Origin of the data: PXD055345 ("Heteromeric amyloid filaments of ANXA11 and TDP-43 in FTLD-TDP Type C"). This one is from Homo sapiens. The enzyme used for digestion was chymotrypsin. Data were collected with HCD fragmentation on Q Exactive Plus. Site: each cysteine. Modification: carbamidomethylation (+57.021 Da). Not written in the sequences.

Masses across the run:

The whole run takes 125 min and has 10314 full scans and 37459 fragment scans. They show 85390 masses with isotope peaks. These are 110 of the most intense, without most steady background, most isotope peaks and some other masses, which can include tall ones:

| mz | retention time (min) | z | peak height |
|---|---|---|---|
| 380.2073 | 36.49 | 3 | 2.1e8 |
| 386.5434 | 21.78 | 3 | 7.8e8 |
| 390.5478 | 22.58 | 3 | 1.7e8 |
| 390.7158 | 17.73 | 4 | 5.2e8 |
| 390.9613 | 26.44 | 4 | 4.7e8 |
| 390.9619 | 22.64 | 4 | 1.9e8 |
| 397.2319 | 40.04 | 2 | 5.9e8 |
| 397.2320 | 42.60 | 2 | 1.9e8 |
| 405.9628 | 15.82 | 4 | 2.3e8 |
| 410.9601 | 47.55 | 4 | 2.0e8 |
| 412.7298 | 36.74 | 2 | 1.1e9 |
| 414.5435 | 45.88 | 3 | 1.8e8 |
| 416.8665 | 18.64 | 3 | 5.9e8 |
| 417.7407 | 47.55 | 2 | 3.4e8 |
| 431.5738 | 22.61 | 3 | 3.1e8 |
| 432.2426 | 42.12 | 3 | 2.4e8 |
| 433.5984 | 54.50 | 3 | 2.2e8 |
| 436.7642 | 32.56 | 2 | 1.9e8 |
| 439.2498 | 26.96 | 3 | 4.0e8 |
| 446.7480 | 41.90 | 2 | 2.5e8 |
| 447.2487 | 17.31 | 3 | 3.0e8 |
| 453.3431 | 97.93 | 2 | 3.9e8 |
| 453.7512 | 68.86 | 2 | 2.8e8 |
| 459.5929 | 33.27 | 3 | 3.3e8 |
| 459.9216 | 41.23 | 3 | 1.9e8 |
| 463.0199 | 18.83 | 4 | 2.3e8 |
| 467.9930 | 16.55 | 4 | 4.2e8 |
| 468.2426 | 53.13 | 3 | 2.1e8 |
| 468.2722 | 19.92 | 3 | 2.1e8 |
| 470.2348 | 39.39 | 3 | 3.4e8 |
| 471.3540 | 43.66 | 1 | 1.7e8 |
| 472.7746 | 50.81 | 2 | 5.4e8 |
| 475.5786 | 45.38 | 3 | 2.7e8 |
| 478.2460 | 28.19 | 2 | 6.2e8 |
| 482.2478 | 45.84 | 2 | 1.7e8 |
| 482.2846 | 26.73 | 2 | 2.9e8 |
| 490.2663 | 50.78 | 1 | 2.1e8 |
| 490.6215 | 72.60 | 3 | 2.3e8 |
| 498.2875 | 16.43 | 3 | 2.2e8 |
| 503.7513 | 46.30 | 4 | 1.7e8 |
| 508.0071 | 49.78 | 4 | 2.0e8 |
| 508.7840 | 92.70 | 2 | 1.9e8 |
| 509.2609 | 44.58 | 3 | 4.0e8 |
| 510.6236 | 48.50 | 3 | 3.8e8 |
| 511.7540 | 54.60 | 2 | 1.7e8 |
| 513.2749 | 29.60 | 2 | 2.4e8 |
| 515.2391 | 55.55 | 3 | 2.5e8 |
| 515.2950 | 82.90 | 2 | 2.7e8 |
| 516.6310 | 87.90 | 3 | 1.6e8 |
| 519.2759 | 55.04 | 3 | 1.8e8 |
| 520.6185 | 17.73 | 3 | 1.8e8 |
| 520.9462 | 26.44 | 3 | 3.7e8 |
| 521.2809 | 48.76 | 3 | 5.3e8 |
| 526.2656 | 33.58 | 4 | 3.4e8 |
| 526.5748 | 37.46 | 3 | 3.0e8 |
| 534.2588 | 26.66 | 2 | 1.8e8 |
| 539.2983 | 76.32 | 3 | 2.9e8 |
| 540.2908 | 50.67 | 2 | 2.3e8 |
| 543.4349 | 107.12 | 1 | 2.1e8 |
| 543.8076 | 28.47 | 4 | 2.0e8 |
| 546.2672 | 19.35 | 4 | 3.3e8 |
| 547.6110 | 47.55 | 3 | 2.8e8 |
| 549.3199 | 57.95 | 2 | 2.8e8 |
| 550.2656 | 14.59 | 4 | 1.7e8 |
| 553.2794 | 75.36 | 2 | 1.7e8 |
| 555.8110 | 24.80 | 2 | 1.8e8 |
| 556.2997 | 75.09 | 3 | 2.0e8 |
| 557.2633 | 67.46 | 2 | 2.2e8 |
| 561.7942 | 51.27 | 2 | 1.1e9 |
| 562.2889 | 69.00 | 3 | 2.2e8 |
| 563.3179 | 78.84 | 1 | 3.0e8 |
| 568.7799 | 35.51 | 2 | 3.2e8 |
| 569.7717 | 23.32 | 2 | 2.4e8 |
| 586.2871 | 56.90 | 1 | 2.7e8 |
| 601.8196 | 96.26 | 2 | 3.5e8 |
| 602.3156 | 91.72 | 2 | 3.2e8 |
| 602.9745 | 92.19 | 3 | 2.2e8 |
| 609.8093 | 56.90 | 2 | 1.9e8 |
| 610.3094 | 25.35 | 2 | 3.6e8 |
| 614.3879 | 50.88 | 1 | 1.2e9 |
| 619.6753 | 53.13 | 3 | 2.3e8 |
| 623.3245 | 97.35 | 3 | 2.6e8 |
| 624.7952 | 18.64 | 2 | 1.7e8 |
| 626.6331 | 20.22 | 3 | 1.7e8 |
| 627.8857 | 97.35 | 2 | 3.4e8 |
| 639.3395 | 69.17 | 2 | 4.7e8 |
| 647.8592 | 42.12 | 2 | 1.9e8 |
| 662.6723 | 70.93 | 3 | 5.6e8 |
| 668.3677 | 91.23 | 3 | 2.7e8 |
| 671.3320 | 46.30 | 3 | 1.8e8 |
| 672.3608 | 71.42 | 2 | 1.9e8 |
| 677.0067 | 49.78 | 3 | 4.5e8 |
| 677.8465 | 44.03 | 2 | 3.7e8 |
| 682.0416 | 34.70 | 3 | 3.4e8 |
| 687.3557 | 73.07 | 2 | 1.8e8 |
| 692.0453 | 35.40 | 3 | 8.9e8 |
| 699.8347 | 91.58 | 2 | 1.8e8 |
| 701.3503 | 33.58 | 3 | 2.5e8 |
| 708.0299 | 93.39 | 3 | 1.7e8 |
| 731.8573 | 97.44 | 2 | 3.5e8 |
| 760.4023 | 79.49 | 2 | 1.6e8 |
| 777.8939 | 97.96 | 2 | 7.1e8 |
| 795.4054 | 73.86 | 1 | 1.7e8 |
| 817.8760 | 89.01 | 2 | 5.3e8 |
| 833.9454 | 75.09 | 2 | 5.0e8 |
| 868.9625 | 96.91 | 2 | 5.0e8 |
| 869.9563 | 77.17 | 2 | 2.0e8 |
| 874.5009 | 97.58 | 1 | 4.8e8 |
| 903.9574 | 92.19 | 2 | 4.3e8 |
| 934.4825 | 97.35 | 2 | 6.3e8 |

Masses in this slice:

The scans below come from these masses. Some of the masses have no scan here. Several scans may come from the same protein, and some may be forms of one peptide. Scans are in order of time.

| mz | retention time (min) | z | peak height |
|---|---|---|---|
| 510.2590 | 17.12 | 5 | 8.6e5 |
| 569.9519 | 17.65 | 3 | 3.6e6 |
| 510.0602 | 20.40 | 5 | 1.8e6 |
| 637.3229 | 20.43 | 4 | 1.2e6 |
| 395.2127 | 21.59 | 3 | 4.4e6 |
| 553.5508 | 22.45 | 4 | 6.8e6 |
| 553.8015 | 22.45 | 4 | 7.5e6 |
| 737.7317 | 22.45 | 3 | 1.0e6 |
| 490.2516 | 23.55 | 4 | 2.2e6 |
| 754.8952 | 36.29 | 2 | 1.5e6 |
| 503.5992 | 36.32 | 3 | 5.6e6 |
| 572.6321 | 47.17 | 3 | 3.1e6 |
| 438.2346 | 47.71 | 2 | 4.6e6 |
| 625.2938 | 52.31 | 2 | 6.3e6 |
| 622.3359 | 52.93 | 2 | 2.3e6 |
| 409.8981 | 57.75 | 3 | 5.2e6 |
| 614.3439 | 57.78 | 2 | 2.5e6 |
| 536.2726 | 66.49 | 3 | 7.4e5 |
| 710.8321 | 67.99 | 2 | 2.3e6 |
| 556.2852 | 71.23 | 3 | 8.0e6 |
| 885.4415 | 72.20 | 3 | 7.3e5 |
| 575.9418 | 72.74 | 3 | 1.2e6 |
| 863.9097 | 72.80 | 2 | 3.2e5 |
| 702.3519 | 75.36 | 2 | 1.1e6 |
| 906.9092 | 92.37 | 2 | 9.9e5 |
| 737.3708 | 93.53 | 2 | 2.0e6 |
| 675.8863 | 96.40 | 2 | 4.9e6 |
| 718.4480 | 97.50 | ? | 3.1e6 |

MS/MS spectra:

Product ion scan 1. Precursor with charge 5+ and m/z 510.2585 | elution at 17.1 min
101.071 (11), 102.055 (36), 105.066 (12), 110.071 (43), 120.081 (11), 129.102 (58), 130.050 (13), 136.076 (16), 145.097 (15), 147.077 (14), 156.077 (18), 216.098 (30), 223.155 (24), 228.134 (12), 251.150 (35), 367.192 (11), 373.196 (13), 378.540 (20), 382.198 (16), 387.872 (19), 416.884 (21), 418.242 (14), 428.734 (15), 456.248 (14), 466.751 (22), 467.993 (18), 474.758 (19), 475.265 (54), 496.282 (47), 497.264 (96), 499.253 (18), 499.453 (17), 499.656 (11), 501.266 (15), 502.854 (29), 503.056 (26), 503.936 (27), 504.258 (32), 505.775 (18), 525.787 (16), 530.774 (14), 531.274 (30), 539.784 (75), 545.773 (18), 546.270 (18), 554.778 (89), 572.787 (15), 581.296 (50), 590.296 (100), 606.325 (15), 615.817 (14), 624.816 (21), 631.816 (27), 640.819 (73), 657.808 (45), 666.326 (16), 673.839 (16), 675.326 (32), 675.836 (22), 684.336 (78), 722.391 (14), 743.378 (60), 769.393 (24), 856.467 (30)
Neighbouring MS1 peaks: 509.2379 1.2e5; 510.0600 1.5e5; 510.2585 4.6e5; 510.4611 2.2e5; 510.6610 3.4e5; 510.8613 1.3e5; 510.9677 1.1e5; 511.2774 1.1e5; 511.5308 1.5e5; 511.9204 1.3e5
Fragment annotation:
606.325 y(5)+
743.378 y(6)+
856.467 y(7)+
428.734 y(7)++
497.264 y(8)++
554.778 y(9)++
590.296 y(10)++
640.819 y(11)++
216.098 b(2)+
722.391 b(6)+
418.242 b(7)++
475.265 b(8)++
539.784 b(9)++
102.055 y(1)-H2O+
545.773 y(9)-H2O++
631.816 y(11)-H2O++
675.326 y(12)-H2O++
466.751 b(8)-NH3++
531.274 b(9)-NH3++
624.816 b(11)-H2O++
675.836 b(12)-NH3++
223.155 internal HL-CO
228.134 internal LN
251.150 internal HL
101.071 imm. Q
110.071 imm. H
546.270 y(9)-H2O++ isotope
Match: SQKHLQLNETSTAN[Deamidated]HIHSRKDT with an M+1 precursor, fairly confident

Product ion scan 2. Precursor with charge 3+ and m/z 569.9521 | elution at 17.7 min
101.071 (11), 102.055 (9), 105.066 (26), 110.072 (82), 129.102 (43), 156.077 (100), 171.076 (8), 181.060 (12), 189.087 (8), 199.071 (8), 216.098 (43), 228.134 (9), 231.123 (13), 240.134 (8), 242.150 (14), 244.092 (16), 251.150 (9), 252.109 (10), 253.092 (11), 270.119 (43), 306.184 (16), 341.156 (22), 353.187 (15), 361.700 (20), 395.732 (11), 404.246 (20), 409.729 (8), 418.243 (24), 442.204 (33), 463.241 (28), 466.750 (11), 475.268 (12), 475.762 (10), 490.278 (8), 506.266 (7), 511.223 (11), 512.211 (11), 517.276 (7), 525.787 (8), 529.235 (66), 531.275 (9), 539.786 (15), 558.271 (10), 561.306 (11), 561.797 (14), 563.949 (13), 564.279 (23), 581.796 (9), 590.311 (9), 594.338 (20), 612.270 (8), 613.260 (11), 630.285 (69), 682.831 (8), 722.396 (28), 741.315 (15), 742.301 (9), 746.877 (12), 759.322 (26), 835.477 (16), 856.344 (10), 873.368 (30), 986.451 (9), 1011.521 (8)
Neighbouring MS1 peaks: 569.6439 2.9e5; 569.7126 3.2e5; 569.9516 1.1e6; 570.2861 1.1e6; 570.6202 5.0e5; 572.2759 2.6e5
Fragment annotation:
156.077 y(1)+
270.119 y(2)+
341.156 y(3)+
442.204 y(4)+
529.235 y(5)+
630.285 y(6)+
759.322 y(7)+
873.368 y(8)+
986.451 y(9)+
682.831 y(12)++
746.877 y(13)++
216.098 b(2)+
594.338 b(5)+
722.396 b(6)+
361.700 b(6)++
835.477 b(7)+
418.243 b(7)++
475.268 b(8)++
539.786 b(9)++
590.311 b(10)++
252.109 y(2)-H2O+
253.092 y(2)-NH3+
511.223 y(5)-H2O+
512.211 y(5)-NH3+
612.270 y(6)-H2O+
613.260 y(6)-NH3+
741.315 y(7)-H2O+
742.301 y(7)-NH3+
856.344 y(8)-NH3+
199.071 b(2)-NH3+
463.241 b(4)-H2O+
353.187 b(6)-NH3++
409.729 b(7)-NH3++
466.750 b(8)-NH3++
531.275 b(9)-NH3++
581.796 b(10)-NH3++
563.949 prec-H2O+++
564.279 prec-NH3+++
171.076 internal TS-H2O
189.087 internal TS
228.134 internal LN
242.150 internal LQ
244.092 internal NE
251.150 internal HL
101.071 imm. Q
102.055 imm. E
110.072 imm. H
Match: SQKHLQLNETSTANH, confident

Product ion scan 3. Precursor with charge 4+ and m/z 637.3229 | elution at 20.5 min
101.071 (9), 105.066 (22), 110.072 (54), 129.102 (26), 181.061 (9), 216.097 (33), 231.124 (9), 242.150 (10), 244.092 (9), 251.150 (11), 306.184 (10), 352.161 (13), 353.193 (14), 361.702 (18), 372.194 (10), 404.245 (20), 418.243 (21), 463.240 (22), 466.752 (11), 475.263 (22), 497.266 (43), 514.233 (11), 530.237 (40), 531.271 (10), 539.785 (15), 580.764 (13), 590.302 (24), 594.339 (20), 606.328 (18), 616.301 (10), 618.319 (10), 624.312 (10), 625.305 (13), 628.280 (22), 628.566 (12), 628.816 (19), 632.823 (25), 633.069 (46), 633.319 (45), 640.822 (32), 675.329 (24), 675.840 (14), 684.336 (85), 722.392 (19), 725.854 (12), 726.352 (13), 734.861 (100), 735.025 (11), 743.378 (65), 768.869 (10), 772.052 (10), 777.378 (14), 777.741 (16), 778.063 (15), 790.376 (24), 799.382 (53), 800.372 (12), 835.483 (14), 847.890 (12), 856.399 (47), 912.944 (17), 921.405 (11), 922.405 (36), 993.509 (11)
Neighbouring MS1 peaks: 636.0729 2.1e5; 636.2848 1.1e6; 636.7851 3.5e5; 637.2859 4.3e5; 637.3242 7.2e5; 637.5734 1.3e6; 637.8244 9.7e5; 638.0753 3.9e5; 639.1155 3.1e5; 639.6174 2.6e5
Relative to scan 2, the neutral mass is about 838.43 Da heavier. Shared peaks include scan 2's b(5)+, b(6)+, b(6)++, b(7)+, b(7)++, b(8)++, b(9)++ and b(10)++.
Fragment annotation:
606.328 y(5)+
743.378 y(6)+
372.194 y(6)++
993.509 y(8)+
497.266 y(8)++
640.822 y(11)++
734.861 y(13)++
799.382 y(14)++
856.399 y(15)++
912.944 y(16)++
735.025 y(19)+++
777.741 y(20)+++
216.097 b(2)+
594.339 b(5)+
722.392 b(6)+
361.702 b(6)++
835.483 b(7)+
418.243 b(7)++
475.263 b(8)++
539.785 b(9)++
590.302 b(10)++
684.336 b(12)++
777.378 b(14)++
726.352 y(6)-NH3+
675.329 y(12)-H2O++
725.854 y(13)-H2O++
790.376 y(14)-H2O++
847.890 y(15)-NH3++
463.240 b(4)-H2O+
353.193 b(6)-NH3++
466.752 b(8)-NH3++
531.271 b(9)-NH3++
625.305 b(11)-NH3++
675.840 b(12)-NH3++
768.869 b(14)-NH3++
632.823 prec-H2O++++
633.069 prec-NH3++++
242.150 internal LQ
244.092 internal NE
251.150 internal HL
101.071 imm. Q
110.072 imm. H
633.319 prec-NH3++++ isotope
Match: SQKHLQLNETSTAN[Deamidated]HIHSRKDT, fairly confident

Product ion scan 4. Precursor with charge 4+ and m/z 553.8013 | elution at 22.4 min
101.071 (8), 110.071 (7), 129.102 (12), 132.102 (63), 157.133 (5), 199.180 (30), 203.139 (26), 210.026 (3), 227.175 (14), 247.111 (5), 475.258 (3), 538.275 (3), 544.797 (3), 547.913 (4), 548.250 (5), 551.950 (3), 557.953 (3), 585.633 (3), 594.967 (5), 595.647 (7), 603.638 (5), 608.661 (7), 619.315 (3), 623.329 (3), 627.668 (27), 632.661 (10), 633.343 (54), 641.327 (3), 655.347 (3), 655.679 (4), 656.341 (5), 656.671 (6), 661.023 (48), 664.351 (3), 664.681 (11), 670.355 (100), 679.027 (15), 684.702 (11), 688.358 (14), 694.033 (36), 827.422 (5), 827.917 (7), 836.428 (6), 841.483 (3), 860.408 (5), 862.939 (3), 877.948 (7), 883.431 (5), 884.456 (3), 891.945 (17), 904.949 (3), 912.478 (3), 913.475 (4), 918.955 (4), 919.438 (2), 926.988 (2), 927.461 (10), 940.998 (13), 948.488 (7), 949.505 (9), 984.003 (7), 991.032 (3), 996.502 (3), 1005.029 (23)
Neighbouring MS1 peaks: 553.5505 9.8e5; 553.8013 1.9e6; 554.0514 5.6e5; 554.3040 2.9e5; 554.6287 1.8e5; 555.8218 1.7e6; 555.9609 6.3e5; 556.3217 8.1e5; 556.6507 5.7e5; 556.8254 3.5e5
Fragment annotation:
132.102 y(1)+
203.139 y(2)+
227.175 b(2)+
841.483 b(7)+
608.661 b(16)+++
940.998 b(17)++
627.668 b(17)+++
1005.029 b(18)++
670.355 b(18)+++
694.033 b(19)+++
984.003 y(18)-H2O++
199.180 a(2)+
101.071 imm. Q
Match: ILESNRKGPKQDRTAEGQAL with an M+1 precursor, fairly confident

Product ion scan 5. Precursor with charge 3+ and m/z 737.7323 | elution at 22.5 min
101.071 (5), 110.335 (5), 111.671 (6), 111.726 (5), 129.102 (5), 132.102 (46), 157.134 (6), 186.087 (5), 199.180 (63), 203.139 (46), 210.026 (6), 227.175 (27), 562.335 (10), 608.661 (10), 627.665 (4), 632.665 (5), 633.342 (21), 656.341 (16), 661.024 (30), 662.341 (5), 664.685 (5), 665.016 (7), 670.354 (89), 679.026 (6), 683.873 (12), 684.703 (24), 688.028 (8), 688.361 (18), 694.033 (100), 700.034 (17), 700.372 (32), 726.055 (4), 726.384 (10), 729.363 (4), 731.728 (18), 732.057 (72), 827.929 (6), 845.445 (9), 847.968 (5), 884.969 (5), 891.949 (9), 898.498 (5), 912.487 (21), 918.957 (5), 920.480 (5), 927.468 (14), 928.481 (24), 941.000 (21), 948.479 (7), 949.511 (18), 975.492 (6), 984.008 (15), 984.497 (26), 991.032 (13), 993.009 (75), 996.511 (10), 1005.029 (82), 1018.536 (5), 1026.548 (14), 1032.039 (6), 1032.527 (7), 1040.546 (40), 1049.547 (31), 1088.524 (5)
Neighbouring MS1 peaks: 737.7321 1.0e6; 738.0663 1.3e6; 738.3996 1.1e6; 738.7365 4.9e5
Fragment annotation:
132.102 y(1)+
203.139 y(2)+
845.445 y(8)+
1088.524 y(10)+
884.969 y(16)++
928.481 y(17)++
993.009 y(18)++
662.341 y(18)+++
1049.547 y(19)++
700.034 y(19)+++
227.175 b(2)+
898.498 b(8)+
562.335 b(10)++
683.873 b(12)++
847.968 b(15)++
912.487 b(16)++
941.000 b(17)++
1005.029 b(18)++
1040.546 b(19)++
984.008 y(18)-H2O++
984.497 y(18)-NH3++
996.511 b(18)-NH3++
1032.039 b(19)-NH3++
199.180 a(2)+
731.728 prec-H2O+++
732.057 prec-NH3+++
186.087 internal GQ
726.384 internal PKQDRT
101.071 imm. Q
700.372 y(19)+++ isotope
Match: ILESNRKGPKQDRTAEGQAL, confident

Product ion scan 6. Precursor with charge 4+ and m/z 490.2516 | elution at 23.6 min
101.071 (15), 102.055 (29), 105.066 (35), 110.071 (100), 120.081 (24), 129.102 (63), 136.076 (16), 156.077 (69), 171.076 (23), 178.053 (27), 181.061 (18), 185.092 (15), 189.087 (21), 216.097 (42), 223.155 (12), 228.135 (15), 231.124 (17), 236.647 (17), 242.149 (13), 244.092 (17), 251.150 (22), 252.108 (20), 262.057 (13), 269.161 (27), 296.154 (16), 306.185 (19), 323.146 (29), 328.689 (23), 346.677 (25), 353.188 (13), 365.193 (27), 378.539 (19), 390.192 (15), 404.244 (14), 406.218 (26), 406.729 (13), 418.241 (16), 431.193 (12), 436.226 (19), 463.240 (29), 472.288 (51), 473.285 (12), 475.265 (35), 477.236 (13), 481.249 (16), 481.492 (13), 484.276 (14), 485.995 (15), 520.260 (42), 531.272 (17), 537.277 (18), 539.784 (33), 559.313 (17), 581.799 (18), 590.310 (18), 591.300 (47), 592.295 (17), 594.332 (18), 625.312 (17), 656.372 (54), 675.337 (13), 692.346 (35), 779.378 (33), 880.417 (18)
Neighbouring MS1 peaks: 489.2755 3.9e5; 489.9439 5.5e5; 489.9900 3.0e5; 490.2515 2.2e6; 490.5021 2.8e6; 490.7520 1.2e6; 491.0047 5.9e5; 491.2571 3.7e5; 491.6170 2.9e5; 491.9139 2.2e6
Compared with scan 2, this peptide measures about 250.14 Da heavier. Shared peaks include scan 2's b(2)+, b(5)+, b(7)++, b(8)++, b(9)++, b(10)++ and y(1)+. Shifted by that mass: scan 2's y(2)+ to 520.260 (y(4)+ here), y(3)+ to 591.300 (y(5)+ here), y(4)+ to 692.346 (y(6)+ here), y(5)+ to 779.378 (y(7)+ here), y(6)+ to 880.417 (y(8)+ here).
Fragment annotation:
156.077 y(1)+
269.161 y(2)+
406.218 y(3)+
136.076 y(3)+++
520.260 y(4)+
591.300 y(5)+
296.154 y(5)++
692.346 y(6)+
346.677 y(6)++
779.378 y(7)+
390.192 y(7)++
880.417 y(8)+
216.097 b(2)+
481.249 b(4)+
594.332 b(5)+
418.241 b(7)++
475.265 b(8)++
539.784 b(9)++
590.310 b(10)++
251.150 y(2)-H2O+
463.240 b(4)-H2O+
353.188 b(6)-NH3++
531.272 b(9)-NH3++
581.799 b(10)-NH3++
625.312 b(11)-NH3++
675.337 b(12)-H2O++
485.995 prec-NH3++++
171.076 internal TS-H2O
189.087 internal TS
228.135 internal LN
242.149 internal LQ
244.092 internal NE
252.108 internal NH
323.146 internal ANH
365.193 internal NHI
436.226 internal ANHI
101.071 imm. Q
102.055 imm. E
110.071 imm. H
Match: SQKHLQLNETSTANHIH, confident

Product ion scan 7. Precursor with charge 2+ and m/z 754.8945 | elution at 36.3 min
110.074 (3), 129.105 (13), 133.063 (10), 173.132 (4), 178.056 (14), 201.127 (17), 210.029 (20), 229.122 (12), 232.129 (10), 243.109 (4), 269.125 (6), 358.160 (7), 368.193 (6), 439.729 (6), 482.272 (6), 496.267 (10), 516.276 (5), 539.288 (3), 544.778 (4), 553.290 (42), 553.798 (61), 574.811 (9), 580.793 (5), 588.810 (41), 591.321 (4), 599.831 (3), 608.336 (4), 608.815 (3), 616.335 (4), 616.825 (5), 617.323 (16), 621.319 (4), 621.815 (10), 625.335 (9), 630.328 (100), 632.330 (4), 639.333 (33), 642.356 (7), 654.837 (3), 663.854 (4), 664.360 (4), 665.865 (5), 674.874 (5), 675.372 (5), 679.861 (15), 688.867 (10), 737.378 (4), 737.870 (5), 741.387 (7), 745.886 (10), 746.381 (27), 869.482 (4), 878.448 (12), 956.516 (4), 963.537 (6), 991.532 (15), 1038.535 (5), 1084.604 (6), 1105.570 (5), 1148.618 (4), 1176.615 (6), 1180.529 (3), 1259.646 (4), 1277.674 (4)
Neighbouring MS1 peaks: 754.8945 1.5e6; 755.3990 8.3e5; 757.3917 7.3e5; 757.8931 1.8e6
Fragment annotation:
232.129 y(2)+
1038.535 y(9)+
358.160 b(3)+
741.387 b(6)+
878.448 b(7)+
439.729 b(7)++
991.532 b(8)+
496.267 b(8)++
1105.570 b(9)+
553.290 b(9)++
1176.615 b(10)+
588.810 b(10)++
639.333 b(11)++
688.867 b(12)++
632.330 y(11)-NH3++
544.778 b(9)-NH3++
1259.646 b(11)-H2O+
630.328 b(11)-H2O++
679.861 b(12)-H2O++
963.537 a(8)+
1148.618 a(10)+
745.886 prec-H2O++
746.381 prec-NH3++
Match: VEELNRHLNATVN, confident

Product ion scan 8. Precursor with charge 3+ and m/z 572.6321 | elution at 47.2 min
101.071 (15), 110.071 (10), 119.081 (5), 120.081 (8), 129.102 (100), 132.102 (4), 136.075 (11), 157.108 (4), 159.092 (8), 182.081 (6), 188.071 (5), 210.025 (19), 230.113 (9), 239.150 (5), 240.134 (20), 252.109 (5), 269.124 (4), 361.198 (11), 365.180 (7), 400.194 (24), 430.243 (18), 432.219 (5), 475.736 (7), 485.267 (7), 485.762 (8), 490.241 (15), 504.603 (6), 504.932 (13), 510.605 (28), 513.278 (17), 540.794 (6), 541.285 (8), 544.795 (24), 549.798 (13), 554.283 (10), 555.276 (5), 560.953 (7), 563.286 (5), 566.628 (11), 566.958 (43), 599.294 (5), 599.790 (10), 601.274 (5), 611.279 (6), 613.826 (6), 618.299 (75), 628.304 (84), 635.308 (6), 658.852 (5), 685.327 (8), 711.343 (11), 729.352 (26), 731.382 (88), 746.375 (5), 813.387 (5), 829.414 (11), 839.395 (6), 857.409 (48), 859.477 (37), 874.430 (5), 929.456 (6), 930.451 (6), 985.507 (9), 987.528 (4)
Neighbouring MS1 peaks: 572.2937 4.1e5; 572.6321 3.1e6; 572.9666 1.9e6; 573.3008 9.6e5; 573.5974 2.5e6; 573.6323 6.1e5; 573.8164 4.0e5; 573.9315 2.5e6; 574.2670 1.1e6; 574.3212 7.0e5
Fragment annotation:
361.198 y(2)+
490.241 y(3)+
618.299 y(4)+
731.382 y(5)+
859.477 y(6)+
430.243 y(6)++
987.528 y(7)+
544.795 y(8)++
658.852 y(10)++
400.194 b(3)+
513.278 b(4)+
628.304 b(5)+
729.352 b(6)+
365.180 b(6)++
857.409 b(7)+
985.507 b(8)+
549.798 b(9)++
613.826 b(10)++
601.274 y(4)-NH3+
485.267 y(7)-H2O++
485.762 y(7)-NH3++
611.279 b(5)-NH3+
711.343 b(6)-H2O+
839.395 b(7)-H2O+
540.794 b(9)-H2O++
541.285 b(9)-NH3++
829.414 a(7)+
566.628 prec-H2O+++
566.958 prec-NH3+++
230.113 internal TQ
101.071 imm. Q
159.092 imm. W
Match: RQDIDTQKIQERW, confident

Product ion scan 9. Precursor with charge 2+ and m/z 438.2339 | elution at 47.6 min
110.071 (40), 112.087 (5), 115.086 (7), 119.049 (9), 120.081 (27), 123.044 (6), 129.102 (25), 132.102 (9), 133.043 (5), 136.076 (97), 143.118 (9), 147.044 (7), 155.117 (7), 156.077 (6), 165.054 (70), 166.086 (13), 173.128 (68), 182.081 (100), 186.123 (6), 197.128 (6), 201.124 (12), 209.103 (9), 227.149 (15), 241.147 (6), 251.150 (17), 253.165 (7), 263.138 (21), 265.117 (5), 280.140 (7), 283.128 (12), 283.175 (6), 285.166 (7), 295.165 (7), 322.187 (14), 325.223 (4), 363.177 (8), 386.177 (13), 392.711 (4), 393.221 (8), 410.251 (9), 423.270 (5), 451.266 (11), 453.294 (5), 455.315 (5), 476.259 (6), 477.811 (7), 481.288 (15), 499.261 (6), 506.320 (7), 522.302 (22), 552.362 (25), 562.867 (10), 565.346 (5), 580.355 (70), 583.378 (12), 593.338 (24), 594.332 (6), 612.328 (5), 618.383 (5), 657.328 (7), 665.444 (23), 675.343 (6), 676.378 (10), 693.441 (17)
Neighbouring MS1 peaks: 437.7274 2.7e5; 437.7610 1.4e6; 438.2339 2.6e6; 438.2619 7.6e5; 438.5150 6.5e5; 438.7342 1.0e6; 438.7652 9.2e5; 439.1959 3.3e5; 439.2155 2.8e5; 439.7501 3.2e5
Fragment annotation:
182.081 y(1)+
283.128 y(2)+
675.343 y(6)+
201.124 b(2)+
451.266 b(4)+
522.302 b(5)+
593.338 b(6)+
265.117 y(2)-H2O+
657.328 y(6)-H2O+
676.378 b(7)-H2O+
173.128 a(2)+
423.270 a(4)+
565.346 a(6)+
209.103 internal HA
251.150 internal LH
280.140 internal HAA
322.187 internal LHA
393.221 internal LHAA
110.071 imm. H
136.076 imm. Y
Match: SLLHAATY, confident

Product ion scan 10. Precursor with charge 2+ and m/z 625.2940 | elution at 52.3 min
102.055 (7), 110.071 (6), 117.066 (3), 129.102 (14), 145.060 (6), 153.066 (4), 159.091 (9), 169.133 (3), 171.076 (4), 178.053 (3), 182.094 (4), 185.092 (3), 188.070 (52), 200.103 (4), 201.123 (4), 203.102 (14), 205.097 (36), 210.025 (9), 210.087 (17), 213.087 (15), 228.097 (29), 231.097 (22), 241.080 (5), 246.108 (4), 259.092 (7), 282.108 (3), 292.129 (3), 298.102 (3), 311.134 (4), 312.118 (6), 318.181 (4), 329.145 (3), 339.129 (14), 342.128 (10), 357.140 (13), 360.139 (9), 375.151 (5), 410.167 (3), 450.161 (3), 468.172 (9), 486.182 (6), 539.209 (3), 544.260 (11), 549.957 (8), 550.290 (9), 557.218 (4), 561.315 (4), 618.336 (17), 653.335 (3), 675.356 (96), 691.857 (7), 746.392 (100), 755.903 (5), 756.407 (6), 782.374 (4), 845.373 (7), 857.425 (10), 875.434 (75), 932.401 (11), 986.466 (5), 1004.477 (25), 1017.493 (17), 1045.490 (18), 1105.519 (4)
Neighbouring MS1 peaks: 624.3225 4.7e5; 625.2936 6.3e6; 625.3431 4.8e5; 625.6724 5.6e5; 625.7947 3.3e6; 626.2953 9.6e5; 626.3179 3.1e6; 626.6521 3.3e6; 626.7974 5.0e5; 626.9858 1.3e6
Fragment annotation:
205.097 y(1)+
318.181 y(2)+
561.315 y(4)+
618.336 y(5)+
675.356 y(6)+
746.392 y(7)+
875.434 y(8)+
1004.477 y(9)+
1105.519 y(10)+
145.060 b(2)+
246.108 b(3)+
375.151 b(4)+
845.373 b(9)+
932.401 b(10)+
1045.490 b(11)+
857.425 y(8)-H2O+
986.466 y(9)-H2O+
544.260 y(10)-H2O++
228.097 b(3)-H2O+
357.140 b(4)-H2O+
486.182 b(5)-H2O+
557.218 b(6)-H2O+
117.066 a(2)+
1017.493 a(11)+
201.123 internal SL
203.102 internal TE-CO
213.087 internal TE-H2O
231.097 internal TE
241.080 internal EE-H2O
259.092 internal EE
342.128 internal TEE-H2O
360.139 internal TEE
102.055 imm. E
159.091 imm. W
Match: GSTEEAGGRSLW, confident

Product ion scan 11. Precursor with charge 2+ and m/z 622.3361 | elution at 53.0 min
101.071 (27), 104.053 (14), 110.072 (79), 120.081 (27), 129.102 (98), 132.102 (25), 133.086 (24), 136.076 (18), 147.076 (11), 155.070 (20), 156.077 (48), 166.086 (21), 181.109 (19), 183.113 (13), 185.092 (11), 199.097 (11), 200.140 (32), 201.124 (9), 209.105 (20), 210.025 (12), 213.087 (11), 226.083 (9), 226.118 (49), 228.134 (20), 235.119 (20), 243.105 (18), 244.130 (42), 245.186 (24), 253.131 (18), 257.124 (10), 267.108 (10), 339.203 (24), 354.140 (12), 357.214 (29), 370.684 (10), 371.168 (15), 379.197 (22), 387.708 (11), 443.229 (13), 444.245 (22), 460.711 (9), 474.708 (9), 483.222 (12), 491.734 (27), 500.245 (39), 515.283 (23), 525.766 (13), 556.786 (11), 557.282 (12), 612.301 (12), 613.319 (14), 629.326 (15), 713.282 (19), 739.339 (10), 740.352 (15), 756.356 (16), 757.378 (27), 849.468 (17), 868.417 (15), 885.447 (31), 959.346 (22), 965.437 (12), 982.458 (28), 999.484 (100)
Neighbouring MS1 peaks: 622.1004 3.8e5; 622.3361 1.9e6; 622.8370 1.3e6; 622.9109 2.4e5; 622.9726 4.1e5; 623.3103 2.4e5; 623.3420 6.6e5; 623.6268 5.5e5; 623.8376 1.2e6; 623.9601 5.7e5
Fragment annotation:
132.102 y(1)+
245.186 y(2)+
244.130 b(2)+
357.214 b(3)+
444.245 b(4)+
515.283 b(5)+
629.326 b(6)+
757.378 b(7)+
379.197 b(7)++
885.447 b(8)+
443.229 b(8)++
999.484 b(9)+
500.245 b(9)++
556.786 b(10)++
226.118 b(2)-H2O+
339.203 b(3)-H2O+
612.301 b(6)-NH3+
740.352 b(7)-NH3+
370.684 b(7)-NH3++
868.417 b(8)-NH3+
982.458 b(9)-NH3+
491.734 b(9)-NH3++
183.113 internal LS-H2O
200.140 internal NI-CO
201.124 internal LS
228.134 internal NI
257.124 internal QQ
371.168 internal NQQ
101.071 imm. Q
Match: DKLSANQQNIL, confident

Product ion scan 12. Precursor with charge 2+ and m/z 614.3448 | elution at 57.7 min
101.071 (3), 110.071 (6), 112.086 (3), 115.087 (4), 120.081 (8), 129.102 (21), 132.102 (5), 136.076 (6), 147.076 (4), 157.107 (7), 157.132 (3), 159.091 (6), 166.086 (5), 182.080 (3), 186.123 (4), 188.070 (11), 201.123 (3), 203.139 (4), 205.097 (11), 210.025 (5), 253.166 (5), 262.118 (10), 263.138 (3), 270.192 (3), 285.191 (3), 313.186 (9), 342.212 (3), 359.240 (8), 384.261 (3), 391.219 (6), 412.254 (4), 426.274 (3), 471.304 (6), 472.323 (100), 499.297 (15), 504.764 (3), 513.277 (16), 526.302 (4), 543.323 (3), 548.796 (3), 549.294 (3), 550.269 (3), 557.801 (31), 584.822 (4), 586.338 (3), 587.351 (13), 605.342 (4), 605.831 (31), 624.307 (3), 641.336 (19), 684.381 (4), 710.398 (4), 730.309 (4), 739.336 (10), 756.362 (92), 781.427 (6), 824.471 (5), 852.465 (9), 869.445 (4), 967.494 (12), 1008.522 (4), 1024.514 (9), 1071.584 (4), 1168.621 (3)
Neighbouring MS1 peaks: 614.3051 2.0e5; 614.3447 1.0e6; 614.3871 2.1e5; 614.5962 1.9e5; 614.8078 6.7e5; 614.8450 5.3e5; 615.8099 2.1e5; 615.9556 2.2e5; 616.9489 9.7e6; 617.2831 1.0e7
Fragment annotation:
132.102 y(1)+
203.139 y(2)+
359.240 y(3)+
472.323 y(4)+
587.351 y(5)+
1071.584 y(9)+
641.336 b(5)+
756.362 b(6)+
869.445 b(7)+
513.277 b(8)++
548.796 b(9)++
342.212 y(3)-NH3+
624.307 b(5)-NH3+
739.336 b(6)-NH3+
1008.522 b(8)-NH3+
504.764 b(8)-NH3++
605.342 prec-H2O++
605.831 prec-NH3++
270.192 internal LR
101.071 imm. Q
112.086 imm. R-NH3
549.294 b(9)++ isotope
Match: RQQLDDLRAL, confident

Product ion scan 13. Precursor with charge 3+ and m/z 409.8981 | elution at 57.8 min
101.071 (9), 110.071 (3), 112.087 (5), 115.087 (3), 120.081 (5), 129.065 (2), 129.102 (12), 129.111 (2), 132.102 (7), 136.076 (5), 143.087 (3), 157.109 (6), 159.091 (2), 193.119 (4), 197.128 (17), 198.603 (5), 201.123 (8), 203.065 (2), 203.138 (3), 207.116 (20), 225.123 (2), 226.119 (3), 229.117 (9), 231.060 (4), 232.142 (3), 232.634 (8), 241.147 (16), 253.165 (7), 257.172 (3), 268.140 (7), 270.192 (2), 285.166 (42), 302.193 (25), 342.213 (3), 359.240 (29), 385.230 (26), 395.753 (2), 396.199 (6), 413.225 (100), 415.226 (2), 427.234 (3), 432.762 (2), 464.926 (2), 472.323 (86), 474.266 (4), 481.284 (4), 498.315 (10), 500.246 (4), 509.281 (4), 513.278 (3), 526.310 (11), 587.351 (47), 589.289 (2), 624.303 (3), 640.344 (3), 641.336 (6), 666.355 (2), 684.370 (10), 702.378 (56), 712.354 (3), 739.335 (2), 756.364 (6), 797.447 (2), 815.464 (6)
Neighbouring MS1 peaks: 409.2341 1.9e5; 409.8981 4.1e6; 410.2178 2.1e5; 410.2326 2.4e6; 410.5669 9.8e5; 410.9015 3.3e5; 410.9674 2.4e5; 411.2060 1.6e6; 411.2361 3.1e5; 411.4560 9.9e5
Same neutral mass as scan 12, in a different charge state and at about the same time. Recurring here: that scan's b(5)+, b(6)+, b(8)++, y(1)+, y(2)+, y(3)+, y(4)+ and y(5)+.
Fragment annotation:
132.102 y(1)+
203.138 y(2)+
359.240 y(3)+
472.323 y(4)+
587.351 y(5)+
702.378 y(6)+
815.464 y(7)+
285.166 b(2)+
143.087 b(2)++
413.225 b(3)+
207.116 b(3)++
526.310 b(4)+
641.336 b(5)+
756.364 b(6)+
513.278 b(8)++
342.213 y(3)-NH3+
684.370 y(6)-H2O+
797.447 y(7)-H2O+
268.140 b(2)-NH3+
396.199 b(3)-NH3+
198.603 b(3)-NH3++
509.281 b(4)-NH3+
739.335 b(6)-NH3+
129.111 a(1)+
257.172 a(2)+
385.230 a(3)+
498.315 a(4)+
201.123 internal LD-CO
203.065 internal DD-CO
229.117 internal LD
231.060 internal DD
270.192 internal LR
500.246 internal DDLR
101.071 imm. Q
112.087 imm. R-NH3
Match: RQQLDDLRAL, confident

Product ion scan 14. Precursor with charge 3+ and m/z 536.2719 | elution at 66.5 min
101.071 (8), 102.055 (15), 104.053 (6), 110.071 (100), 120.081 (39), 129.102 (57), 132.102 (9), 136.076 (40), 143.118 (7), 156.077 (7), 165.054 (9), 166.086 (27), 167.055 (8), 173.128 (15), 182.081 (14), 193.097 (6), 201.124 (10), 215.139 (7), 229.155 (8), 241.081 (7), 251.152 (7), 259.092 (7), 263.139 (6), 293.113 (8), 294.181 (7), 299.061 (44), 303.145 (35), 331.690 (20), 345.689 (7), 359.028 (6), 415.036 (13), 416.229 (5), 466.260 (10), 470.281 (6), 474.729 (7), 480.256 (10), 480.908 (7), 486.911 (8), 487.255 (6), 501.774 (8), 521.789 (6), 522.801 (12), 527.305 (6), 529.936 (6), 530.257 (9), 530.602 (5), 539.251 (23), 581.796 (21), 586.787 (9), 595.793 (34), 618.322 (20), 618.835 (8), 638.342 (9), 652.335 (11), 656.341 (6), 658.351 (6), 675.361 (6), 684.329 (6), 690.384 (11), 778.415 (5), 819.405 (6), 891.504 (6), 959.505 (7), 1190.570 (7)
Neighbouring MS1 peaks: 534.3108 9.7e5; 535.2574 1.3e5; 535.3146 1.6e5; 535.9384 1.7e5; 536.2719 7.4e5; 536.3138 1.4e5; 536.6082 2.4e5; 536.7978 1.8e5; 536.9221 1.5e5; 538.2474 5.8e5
Fragment annotation:
166.086 y(1)+
303.145 y(2)+
416.229 y(3)+
658.351 y(5)+
470.281 b(4)+
527.305 b(5)+
345.689 b(6)++
819.405 b(7)+
474.729 b(8)++
539.251 b(9)++
1190.570 b(10)+
595.793 b(10)++
652.335 b(11)++
586.787 b(10)-H2O++
529.936 prec-H2O+++
241.081 internal EE-H2O
251.152 internal IH
259.092 internal EE
293.113 internal YE
101.071 imm. Q
102.055 imm. E
110.071 imm. H
120.081 imm. F
136.076 imm. Y
Match: GRQKGYEEEIIHF with an M+1 precursor, confident

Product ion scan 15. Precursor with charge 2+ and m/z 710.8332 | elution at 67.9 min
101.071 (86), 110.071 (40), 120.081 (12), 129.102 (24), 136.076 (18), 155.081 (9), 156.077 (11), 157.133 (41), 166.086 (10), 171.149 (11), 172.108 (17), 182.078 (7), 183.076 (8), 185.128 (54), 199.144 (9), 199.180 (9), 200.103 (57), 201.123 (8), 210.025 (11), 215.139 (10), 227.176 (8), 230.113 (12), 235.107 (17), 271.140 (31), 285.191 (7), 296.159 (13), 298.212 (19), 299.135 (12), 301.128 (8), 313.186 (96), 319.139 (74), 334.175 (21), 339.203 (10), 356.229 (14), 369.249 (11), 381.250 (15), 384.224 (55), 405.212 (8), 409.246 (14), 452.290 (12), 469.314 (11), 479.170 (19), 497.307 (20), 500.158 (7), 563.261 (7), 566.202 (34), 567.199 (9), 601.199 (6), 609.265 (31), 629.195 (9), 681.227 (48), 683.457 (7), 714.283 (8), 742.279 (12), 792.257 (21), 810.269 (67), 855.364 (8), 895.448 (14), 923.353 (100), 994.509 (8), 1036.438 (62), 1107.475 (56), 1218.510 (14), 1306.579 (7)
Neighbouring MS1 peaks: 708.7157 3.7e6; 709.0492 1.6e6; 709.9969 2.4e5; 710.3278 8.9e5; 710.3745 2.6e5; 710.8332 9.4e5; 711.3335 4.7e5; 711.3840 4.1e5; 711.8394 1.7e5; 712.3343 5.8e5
Fragment annotation:
182.078 y(1)+
319.139 y(2)+
479.170 y(3)+
566.202 y(4)+
681.227 y(5)+
810.269 y(6)+
923.353 y(7)+
1036.438 y(8)+
1107.475 y(9)+
1306.579 y(11)+
185.128 b(2)+
313.186 b(3)+
384.224 b(4)+
497.307 b(5)+
301.128 y(2)-H2O+
792.257 y(6)-H2O+
1218.510 y(10)-NH3+
609.265 y(10)-H2O++
296.159 b(3)-NH3+
157.133 a(2)+
285.191 a(3)+
356.229 a(4)+
469.314 a(5)+
172.108 internal AQ-CO
199.180 internal LL-CO
200.103 internal AQ
227.176 internal LL
271.140 internal AQA
298.212 internal ALL
500.158 internal DSCH
101.071 imm. Q
110.071 imm. H
136.076 imm. Y
Match: LAQALLEDSCHY with an M+1 precursor, confident

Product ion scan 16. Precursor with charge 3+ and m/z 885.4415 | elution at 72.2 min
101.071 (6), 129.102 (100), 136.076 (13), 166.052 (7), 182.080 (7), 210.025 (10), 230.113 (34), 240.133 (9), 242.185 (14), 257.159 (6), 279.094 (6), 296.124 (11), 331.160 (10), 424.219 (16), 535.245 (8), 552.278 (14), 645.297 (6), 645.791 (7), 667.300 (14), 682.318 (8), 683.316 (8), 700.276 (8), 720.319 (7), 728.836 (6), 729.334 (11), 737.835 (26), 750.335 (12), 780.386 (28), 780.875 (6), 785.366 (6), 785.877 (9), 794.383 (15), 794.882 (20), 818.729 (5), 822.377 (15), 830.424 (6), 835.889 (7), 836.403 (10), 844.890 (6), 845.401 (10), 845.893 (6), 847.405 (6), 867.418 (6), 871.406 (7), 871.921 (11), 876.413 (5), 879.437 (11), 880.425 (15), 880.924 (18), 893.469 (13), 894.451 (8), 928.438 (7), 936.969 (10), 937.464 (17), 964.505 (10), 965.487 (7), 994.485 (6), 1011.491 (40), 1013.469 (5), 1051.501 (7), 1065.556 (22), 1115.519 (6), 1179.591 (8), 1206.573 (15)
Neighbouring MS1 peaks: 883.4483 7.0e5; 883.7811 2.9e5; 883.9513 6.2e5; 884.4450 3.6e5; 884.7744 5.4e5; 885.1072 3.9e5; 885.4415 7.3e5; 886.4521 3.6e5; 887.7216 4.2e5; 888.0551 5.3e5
Fragment annotation:
182.080 y(1)+
296.124 y(2)+
424.219 y(3)+
552.278 y(4)+
667.300 y(5)+
780.386 y(6)+
893.469 y(7)+
964.505 y(8)+
1065.556 y(9)+
242.185 b(2)+
830.424 b(8)+
645.297 b(13)++
737.835 b(15)++
794.383 b(16)++
880.425 b(18)++
936.969 b(19)++
279.094 y(2)-NH3+
535.245 y(4)-NH3+
728.836 b(15)-H2O++
729.334 b(15)-NH3++
785.366 b(16)-H2O++
785.877 b(16)-NH3++
835.889 b(17)-H2O++
836.403 b(17)-NH3++
871.406 b(18)-H2O++
871.921 b(18)-NH3++
928.438 b(19)-NH3++
257.159 internal QK
101.071 imm. Q
136.076 imm. Y
794.882 b(16)++ isotope
880.924 b(18)++ isotope
937.464 b(19)++ isotope
Match: LKDGNSSKGTEGDGQITAILDQKNY with an M+2 precursor, fairly confident

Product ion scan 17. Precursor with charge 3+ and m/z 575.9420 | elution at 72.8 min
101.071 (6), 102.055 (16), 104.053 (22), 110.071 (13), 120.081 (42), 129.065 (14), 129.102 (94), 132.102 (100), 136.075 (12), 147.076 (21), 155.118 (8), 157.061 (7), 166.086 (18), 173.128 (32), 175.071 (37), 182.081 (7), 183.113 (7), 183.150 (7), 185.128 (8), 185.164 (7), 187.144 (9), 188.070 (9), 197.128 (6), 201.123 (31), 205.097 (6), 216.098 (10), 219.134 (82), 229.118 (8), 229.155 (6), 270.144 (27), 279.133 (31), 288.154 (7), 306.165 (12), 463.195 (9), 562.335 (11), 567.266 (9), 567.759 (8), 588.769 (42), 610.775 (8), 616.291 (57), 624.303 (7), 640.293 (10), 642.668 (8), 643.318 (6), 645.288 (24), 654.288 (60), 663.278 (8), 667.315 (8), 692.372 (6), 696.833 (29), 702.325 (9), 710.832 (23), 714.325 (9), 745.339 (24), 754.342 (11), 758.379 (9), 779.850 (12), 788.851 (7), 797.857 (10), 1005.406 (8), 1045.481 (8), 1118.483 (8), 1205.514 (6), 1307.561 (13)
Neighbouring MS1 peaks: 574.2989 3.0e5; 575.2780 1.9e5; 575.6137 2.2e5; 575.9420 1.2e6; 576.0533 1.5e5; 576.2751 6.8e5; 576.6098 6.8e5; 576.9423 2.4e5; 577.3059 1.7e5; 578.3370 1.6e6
Fragment annotation:
132.102 y(1)+
219.134 y(2)+
306.165 y(3)+
175.071 b(2)+
463.195 b(4)+
663.278 b(6)+
588.769 b(10)++
1307.561 b(11)+
654.288 b(11)++
710.832 b(12)++
754.342 b(13)++
797.857 b(14)++
201.123 y(2)-H2O+
288.154 y(3)-H2O+
157.061 b(2)-H2O+
645.288 b(11)-H2O++
702.325 b(12)-NH3++
745.339 b(13)-H2O++
788.851 b(14)-H2O++
147.076 a(2)+
229.118 internal ID
102.055 imm. E
104.053 imm. M
Match: SSKCAEIDREMISSL, confident

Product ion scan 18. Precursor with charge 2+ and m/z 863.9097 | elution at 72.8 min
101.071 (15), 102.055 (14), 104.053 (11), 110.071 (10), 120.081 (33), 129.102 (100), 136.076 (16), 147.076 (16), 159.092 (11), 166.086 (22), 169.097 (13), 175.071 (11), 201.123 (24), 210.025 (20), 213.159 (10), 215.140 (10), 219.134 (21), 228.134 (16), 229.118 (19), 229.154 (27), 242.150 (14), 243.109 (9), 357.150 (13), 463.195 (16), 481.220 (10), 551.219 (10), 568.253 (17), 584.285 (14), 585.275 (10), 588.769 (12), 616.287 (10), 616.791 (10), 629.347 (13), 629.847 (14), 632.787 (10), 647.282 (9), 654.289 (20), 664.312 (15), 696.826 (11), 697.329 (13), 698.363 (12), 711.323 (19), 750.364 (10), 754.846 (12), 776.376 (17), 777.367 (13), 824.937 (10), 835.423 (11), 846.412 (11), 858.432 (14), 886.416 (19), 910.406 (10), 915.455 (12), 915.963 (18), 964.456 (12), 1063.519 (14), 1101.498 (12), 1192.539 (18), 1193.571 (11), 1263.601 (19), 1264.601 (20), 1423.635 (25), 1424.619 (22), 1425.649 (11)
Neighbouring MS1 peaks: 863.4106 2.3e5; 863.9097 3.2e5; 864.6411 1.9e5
Fragment annotation:
219.134 y(2)+
835.423 y(7)+
1423.635 y(12)+
175.071 b(2)+
463.195 b(4)+
588.769 b(10)++
654.289 b(11)++
201.123 y(2)-H2O+
147.076 a(2)+
102.055 imm. E
104.053 imm. M
Match: SSKCAEIDREMISSL with an M+1 precursor, confident

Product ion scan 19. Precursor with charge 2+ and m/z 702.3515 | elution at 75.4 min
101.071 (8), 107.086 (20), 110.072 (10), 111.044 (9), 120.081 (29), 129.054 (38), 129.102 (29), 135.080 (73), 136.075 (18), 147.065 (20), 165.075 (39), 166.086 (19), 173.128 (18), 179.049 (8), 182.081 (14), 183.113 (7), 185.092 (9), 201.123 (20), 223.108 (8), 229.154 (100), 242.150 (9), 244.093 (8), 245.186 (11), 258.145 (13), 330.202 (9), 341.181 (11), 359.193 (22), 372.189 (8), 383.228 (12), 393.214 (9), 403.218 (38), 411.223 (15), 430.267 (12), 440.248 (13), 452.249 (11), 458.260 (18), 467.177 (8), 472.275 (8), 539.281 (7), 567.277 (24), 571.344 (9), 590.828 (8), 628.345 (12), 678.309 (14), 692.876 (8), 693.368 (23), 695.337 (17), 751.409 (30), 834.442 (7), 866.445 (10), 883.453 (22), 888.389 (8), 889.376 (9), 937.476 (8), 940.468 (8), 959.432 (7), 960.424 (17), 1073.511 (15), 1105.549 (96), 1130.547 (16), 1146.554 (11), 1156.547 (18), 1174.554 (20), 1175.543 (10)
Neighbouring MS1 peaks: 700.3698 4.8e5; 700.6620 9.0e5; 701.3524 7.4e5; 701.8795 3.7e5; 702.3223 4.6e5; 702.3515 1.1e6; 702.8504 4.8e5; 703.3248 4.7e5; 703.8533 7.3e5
Fragment annotation:
229.154 y(2)+
403.218 y(4)+
1146.554 y(11)+
258.145 b(2)+
359.193 b(3)+
472.275 b(4)+
1175.543 b(11)+
341.181 b(3)-H2O+
Match: KETIDNNSVSSPL, leaning

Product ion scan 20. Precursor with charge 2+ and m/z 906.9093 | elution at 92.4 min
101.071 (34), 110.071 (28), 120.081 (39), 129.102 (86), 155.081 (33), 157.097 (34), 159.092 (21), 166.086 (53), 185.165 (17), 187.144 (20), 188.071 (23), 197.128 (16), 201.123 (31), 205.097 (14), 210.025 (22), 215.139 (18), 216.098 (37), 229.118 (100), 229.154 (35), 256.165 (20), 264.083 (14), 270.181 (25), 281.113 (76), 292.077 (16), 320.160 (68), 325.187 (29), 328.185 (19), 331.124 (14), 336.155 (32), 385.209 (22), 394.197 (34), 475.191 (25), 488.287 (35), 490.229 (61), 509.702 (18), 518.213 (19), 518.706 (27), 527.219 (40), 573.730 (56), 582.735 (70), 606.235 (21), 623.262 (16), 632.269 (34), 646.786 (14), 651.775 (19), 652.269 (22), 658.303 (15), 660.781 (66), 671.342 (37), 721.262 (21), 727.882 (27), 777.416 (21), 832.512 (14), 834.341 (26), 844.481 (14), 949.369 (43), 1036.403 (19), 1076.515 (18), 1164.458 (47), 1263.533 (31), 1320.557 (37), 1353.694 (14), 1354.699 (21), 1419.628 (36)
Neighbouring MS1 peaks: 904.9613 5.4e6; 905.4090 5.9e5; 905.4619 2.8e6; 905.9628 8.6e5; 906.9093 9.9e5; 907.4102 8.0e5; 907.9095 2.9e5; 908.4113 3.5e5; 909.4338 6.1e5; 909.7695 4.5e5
Fragment annotation:
166.086 y(1)+
281.113 y(2)+
394.197 y(3)+
777.416 y(7)+
292.077 b(2)+
606.235 b(5)+
721.262 b(6)+
834.341 b(7)+
949.369 b(8)+
475.191 b(8)++
1036.403 b(9)+
518.706 b(9)++
1164.458 b(10)+
582.735 b(10)++
1263.533 b(11)+
632.269 b(11)++
1320.557 b(12)+
660.781 b(12)++
1419.628 b(13)+
509.702 b(9)-H2O++
573.730 b(10)-H2O++
623.262 b(11)-H2O++
651.775 b(12)-H2O++
652.269 b(12)-NH3++
264.083 a(2)+
129.102 internal VG-CO
157.097 internal VG
201.123 internal DL-CO
216.098 internal SQ
229.118 internal DL
256.165 internal VGV
270.181 internal GVI
328.185 internal VID
331.124 internal DSQ
385.209 internal GVID
101.071 imm. Q
120.081 imm. F
Match: CMKGEDLDSQVGVIDF, confident

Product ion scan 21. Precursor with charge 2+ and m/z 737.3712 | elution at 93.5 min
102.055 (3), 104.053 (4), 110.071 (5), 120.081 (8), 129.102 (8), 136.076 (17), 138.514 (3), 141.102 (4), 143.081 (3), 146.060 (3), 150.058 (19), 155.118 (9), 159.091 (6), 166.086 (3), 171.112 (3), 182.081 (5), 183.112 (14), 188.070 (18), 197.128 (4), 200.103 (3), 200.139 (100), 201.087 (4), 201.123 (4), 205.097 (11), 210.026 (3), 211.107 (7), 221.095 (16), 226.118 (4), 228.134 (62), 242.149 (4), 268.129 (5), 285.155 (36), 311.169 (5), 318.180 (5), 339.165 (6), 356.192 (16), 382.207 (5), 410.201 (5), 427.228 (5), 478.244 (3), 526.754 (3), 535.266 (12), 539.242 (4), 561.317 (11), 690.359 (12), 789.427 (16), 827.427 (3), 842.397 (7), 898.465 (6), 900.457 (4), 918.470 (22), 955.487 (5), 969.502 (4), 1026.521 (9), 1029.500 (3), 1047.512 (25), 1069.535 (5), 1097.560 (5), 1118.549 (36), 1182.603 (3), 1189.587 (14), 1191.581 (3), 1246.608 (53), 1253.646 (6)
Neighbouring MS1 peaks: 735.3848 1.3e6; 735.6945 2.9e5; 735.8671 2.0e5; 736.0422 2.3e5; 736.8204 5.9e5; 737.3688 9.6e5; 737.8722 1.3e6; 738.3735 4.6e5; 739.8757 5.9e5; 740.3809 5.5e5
Fragment annotation:
150.058 y(1)+
221.095 y(2)+
561.317 y(5)+
690.359 y(6)+
789.427 y(7)+
918.470 y(8)+
1047.512 y(9)+
1118.549 y(10)+
1189.587 y(11)+
1246.608 y(12)+
228.134 b(2)+
285.155 b(3)+
356.192 b(4)+
427.228 b(5)+
535.266 b(10)++
1182.603 b(11)+
1253.646 b(12)+
900.457 y(8)-H2O+
1029.500 y(9)-H2O+
211.107 b(2)-NH3+
268.129 b(3)-NH3+
339.165 b(4)-NH3+
410.201 b(5)-NH3+
539.242 b(6)-NH3+
526.754 b(10)-NH3++
200.139 a(2)+
143.081 internal AA
171.112 internal LG
200.103 internal GAA
201.087 internal AE
242.149 internal LGA
102.055 imm. E
104.053 imm. M
Match: NLGAAEEVERLAAM, confident

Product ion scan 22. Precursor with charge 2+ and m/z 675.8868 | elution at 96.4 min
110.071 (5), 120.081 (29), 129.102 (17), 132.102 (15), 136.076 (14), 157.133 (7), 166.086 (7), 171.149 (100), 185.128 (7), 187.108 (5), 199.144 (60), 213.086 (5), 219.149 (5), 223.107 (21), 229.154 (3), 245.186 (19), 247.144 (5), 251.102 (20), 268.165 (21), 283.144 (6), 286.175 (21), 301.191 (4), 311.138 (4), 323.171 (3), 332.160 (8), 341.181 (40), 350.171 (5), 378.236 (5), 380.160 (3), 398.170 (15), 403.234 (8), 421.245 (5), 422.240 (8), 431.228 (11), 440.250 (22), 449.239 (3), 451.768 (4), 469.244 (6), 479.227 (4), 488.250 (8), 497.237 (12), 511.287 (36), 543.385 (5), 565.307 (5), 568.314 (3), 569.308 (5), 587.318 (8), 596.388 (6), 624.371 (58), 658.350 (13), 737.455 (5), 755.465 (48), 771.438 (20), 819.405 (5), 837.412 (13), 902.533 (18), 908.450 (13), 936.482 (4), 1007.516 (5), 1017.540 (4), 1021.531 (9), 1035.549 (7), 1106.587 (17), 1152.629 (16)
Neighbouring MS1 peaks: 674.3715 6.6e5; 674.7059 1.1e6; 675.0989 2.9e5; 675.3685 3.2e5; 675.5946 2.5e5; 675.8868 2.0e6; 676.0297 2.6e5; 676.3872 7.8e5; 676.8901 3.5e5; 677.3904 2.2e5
Fragment annotation:
132.102 y(1)+
245.186 y(2)+
543.385 y(5)+
755.465 y(7)+
378.236 y(7)++
902.533 y(8)+
451.768 y(8)++
1152.629 y(10)+
199.144 b(2)+
286.175 b(3)+
449.239 b(4)+
936.482 b(8)+
1035.549 b(9)+
1106.587 b(10)+
737.455 y(7)-H2O+
268.165 b(3)-H2O+
431.228 b(4)-H2O+
1017.540 b(9)-H2O+
171.149 a(2)+
421.245 a(4)+
157.133 internal AL-CO
185.128 internal AL
187.108 internal VS
213.086 internal PD
223.107 internal SY-CO
251.102 internal SY
283.144 internal YF-CO
311.138 internal YF
332.160 internal VSY-H2O
341.181 internal PDK
350.171 internal VSY
380.160 internal SYF-H2O
398.170 internal SYF
440.250 internal PDKV
488.250 internal FPDK
497.237 internal VSYF
511.287 internal PDKVA
624.371 internal PDKVAL
120.081 imm. F
136.076 imm. Y
Match: VVSYFPDKVALL, confident

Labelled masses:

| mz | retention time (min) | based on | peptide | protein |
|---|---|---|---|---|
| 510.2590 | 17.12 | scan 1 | SQKHLQLNETSTAN[Deamidated]HIHSRKDT with an M+1 precursor | TMEM41A |
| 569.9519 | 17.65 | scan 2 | SQKHLQLNETSTANH | TMEM41A |
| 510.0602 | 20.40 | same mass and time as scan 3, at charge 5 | SQKHLQLNETSTAN[Deamidated]HIHSRKDT | TMEM41A |
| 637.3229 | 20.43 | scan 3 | SQKHLQLNETSTAN[Deamidated]HIHSRKDT | TMEM41A |
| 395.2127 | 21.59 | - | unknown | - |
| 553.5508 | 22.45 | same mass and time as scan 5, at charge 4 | ILESNRKGPKQDRTAEGQAL | RUFY3 |
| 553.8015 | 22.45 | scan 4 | ILESNRKGPKQDRTAEGQAL with an M+1 precursor | RUFY3 |
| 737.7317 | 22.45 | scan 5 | ILESNRKGPKQDRTAEGQAL | RUFY3 |
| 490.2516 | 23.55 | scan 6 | SQKHLQLNETSTANHIH | TMEM41A |
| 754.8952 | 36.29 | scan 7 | VEELNRHLNATVN | RUFY3 |
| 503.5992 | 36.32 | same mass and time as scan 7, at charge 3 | VEELNRHLNATVN | RUFY3 |
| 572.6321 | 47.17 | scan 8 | RQDIDTQKIQERW | RAD50 |
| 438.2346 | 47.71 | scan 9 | SLLHAATY | TMEM33 |
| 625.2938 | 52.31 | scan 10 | GSTEEAGGRSLW | TMEM41A |
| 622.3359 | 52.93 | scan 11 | DKLSANQQNIL | TMEM33 |
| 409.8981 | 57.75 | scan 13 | RQQLDDLRAL | RUFY3 |
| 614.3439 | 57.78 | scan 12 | RQQLDDLRAL | RUFY3 |
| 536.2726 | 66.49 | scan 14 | GRQKGYEEEIIHF with an M+1 precursor | RAD50 |
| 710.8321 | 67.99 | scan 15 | LAQALLEDSCHY with an M+1 precursor | TMEM33 |
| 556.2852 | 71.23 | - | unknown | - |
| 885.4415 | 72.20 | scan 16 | LKDGNSSKGTEGDGQITAILDQKNY with an M+2 precursor | RUFY3 |
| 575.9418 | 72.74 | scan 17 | SSKCAEIDREMISSL | RAD50 |
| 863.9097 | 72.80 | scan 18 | SSKCAEIDREMISSL with an M+1 precursor | RAD50 |
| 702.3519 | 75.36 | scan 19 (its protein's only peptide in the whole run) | KETIDNNSVSSPL (uncertain) | EIF3E, if the peptide is right (rests on one peptide) |
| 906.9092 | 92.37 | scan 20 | CMKGEDLDSQVGVIDF | RUFY3 |
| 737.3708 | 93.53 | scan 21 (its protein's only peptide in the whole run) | NLGAAEEVERLAAM | PHACTR1 (rests on one peptide) |
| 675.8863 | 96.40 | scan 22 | VVSYFPDKVALL | TMEM41A |
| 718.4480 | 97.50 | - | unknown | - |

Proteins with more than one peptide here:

- Scans 1, 2, 3, 6, 10 and 22: 5 peptides of Transmembrane protein 41A (TMEM41A, Q96HV5). These scans cover residues 32-43, 131-142 and 243-264 of its 264 residues.
- Scans 4, 5, 7, 12, 13, 16 and 20: 5 peptides of Protein RUFY3 (RUFY3, Q7L099). These scans cover residues 223-238, 242-279, 323-342 and 395-404 of its 469 residues.
- Scans 8, 14, 17 and 18: 3 peptides of DNA repair protein RAD50 (RAD50, Q92878). These scans cover residues 130-144, 1005-1017 and 1076-1088 of its 1312 residues.
- Scans 9, 11 and 15: 3 peptides of Transmembrane protein 33 (TMEM33, P57088). These scans cover residues 84-95, 119-126 and 147-157 of its 247 residues.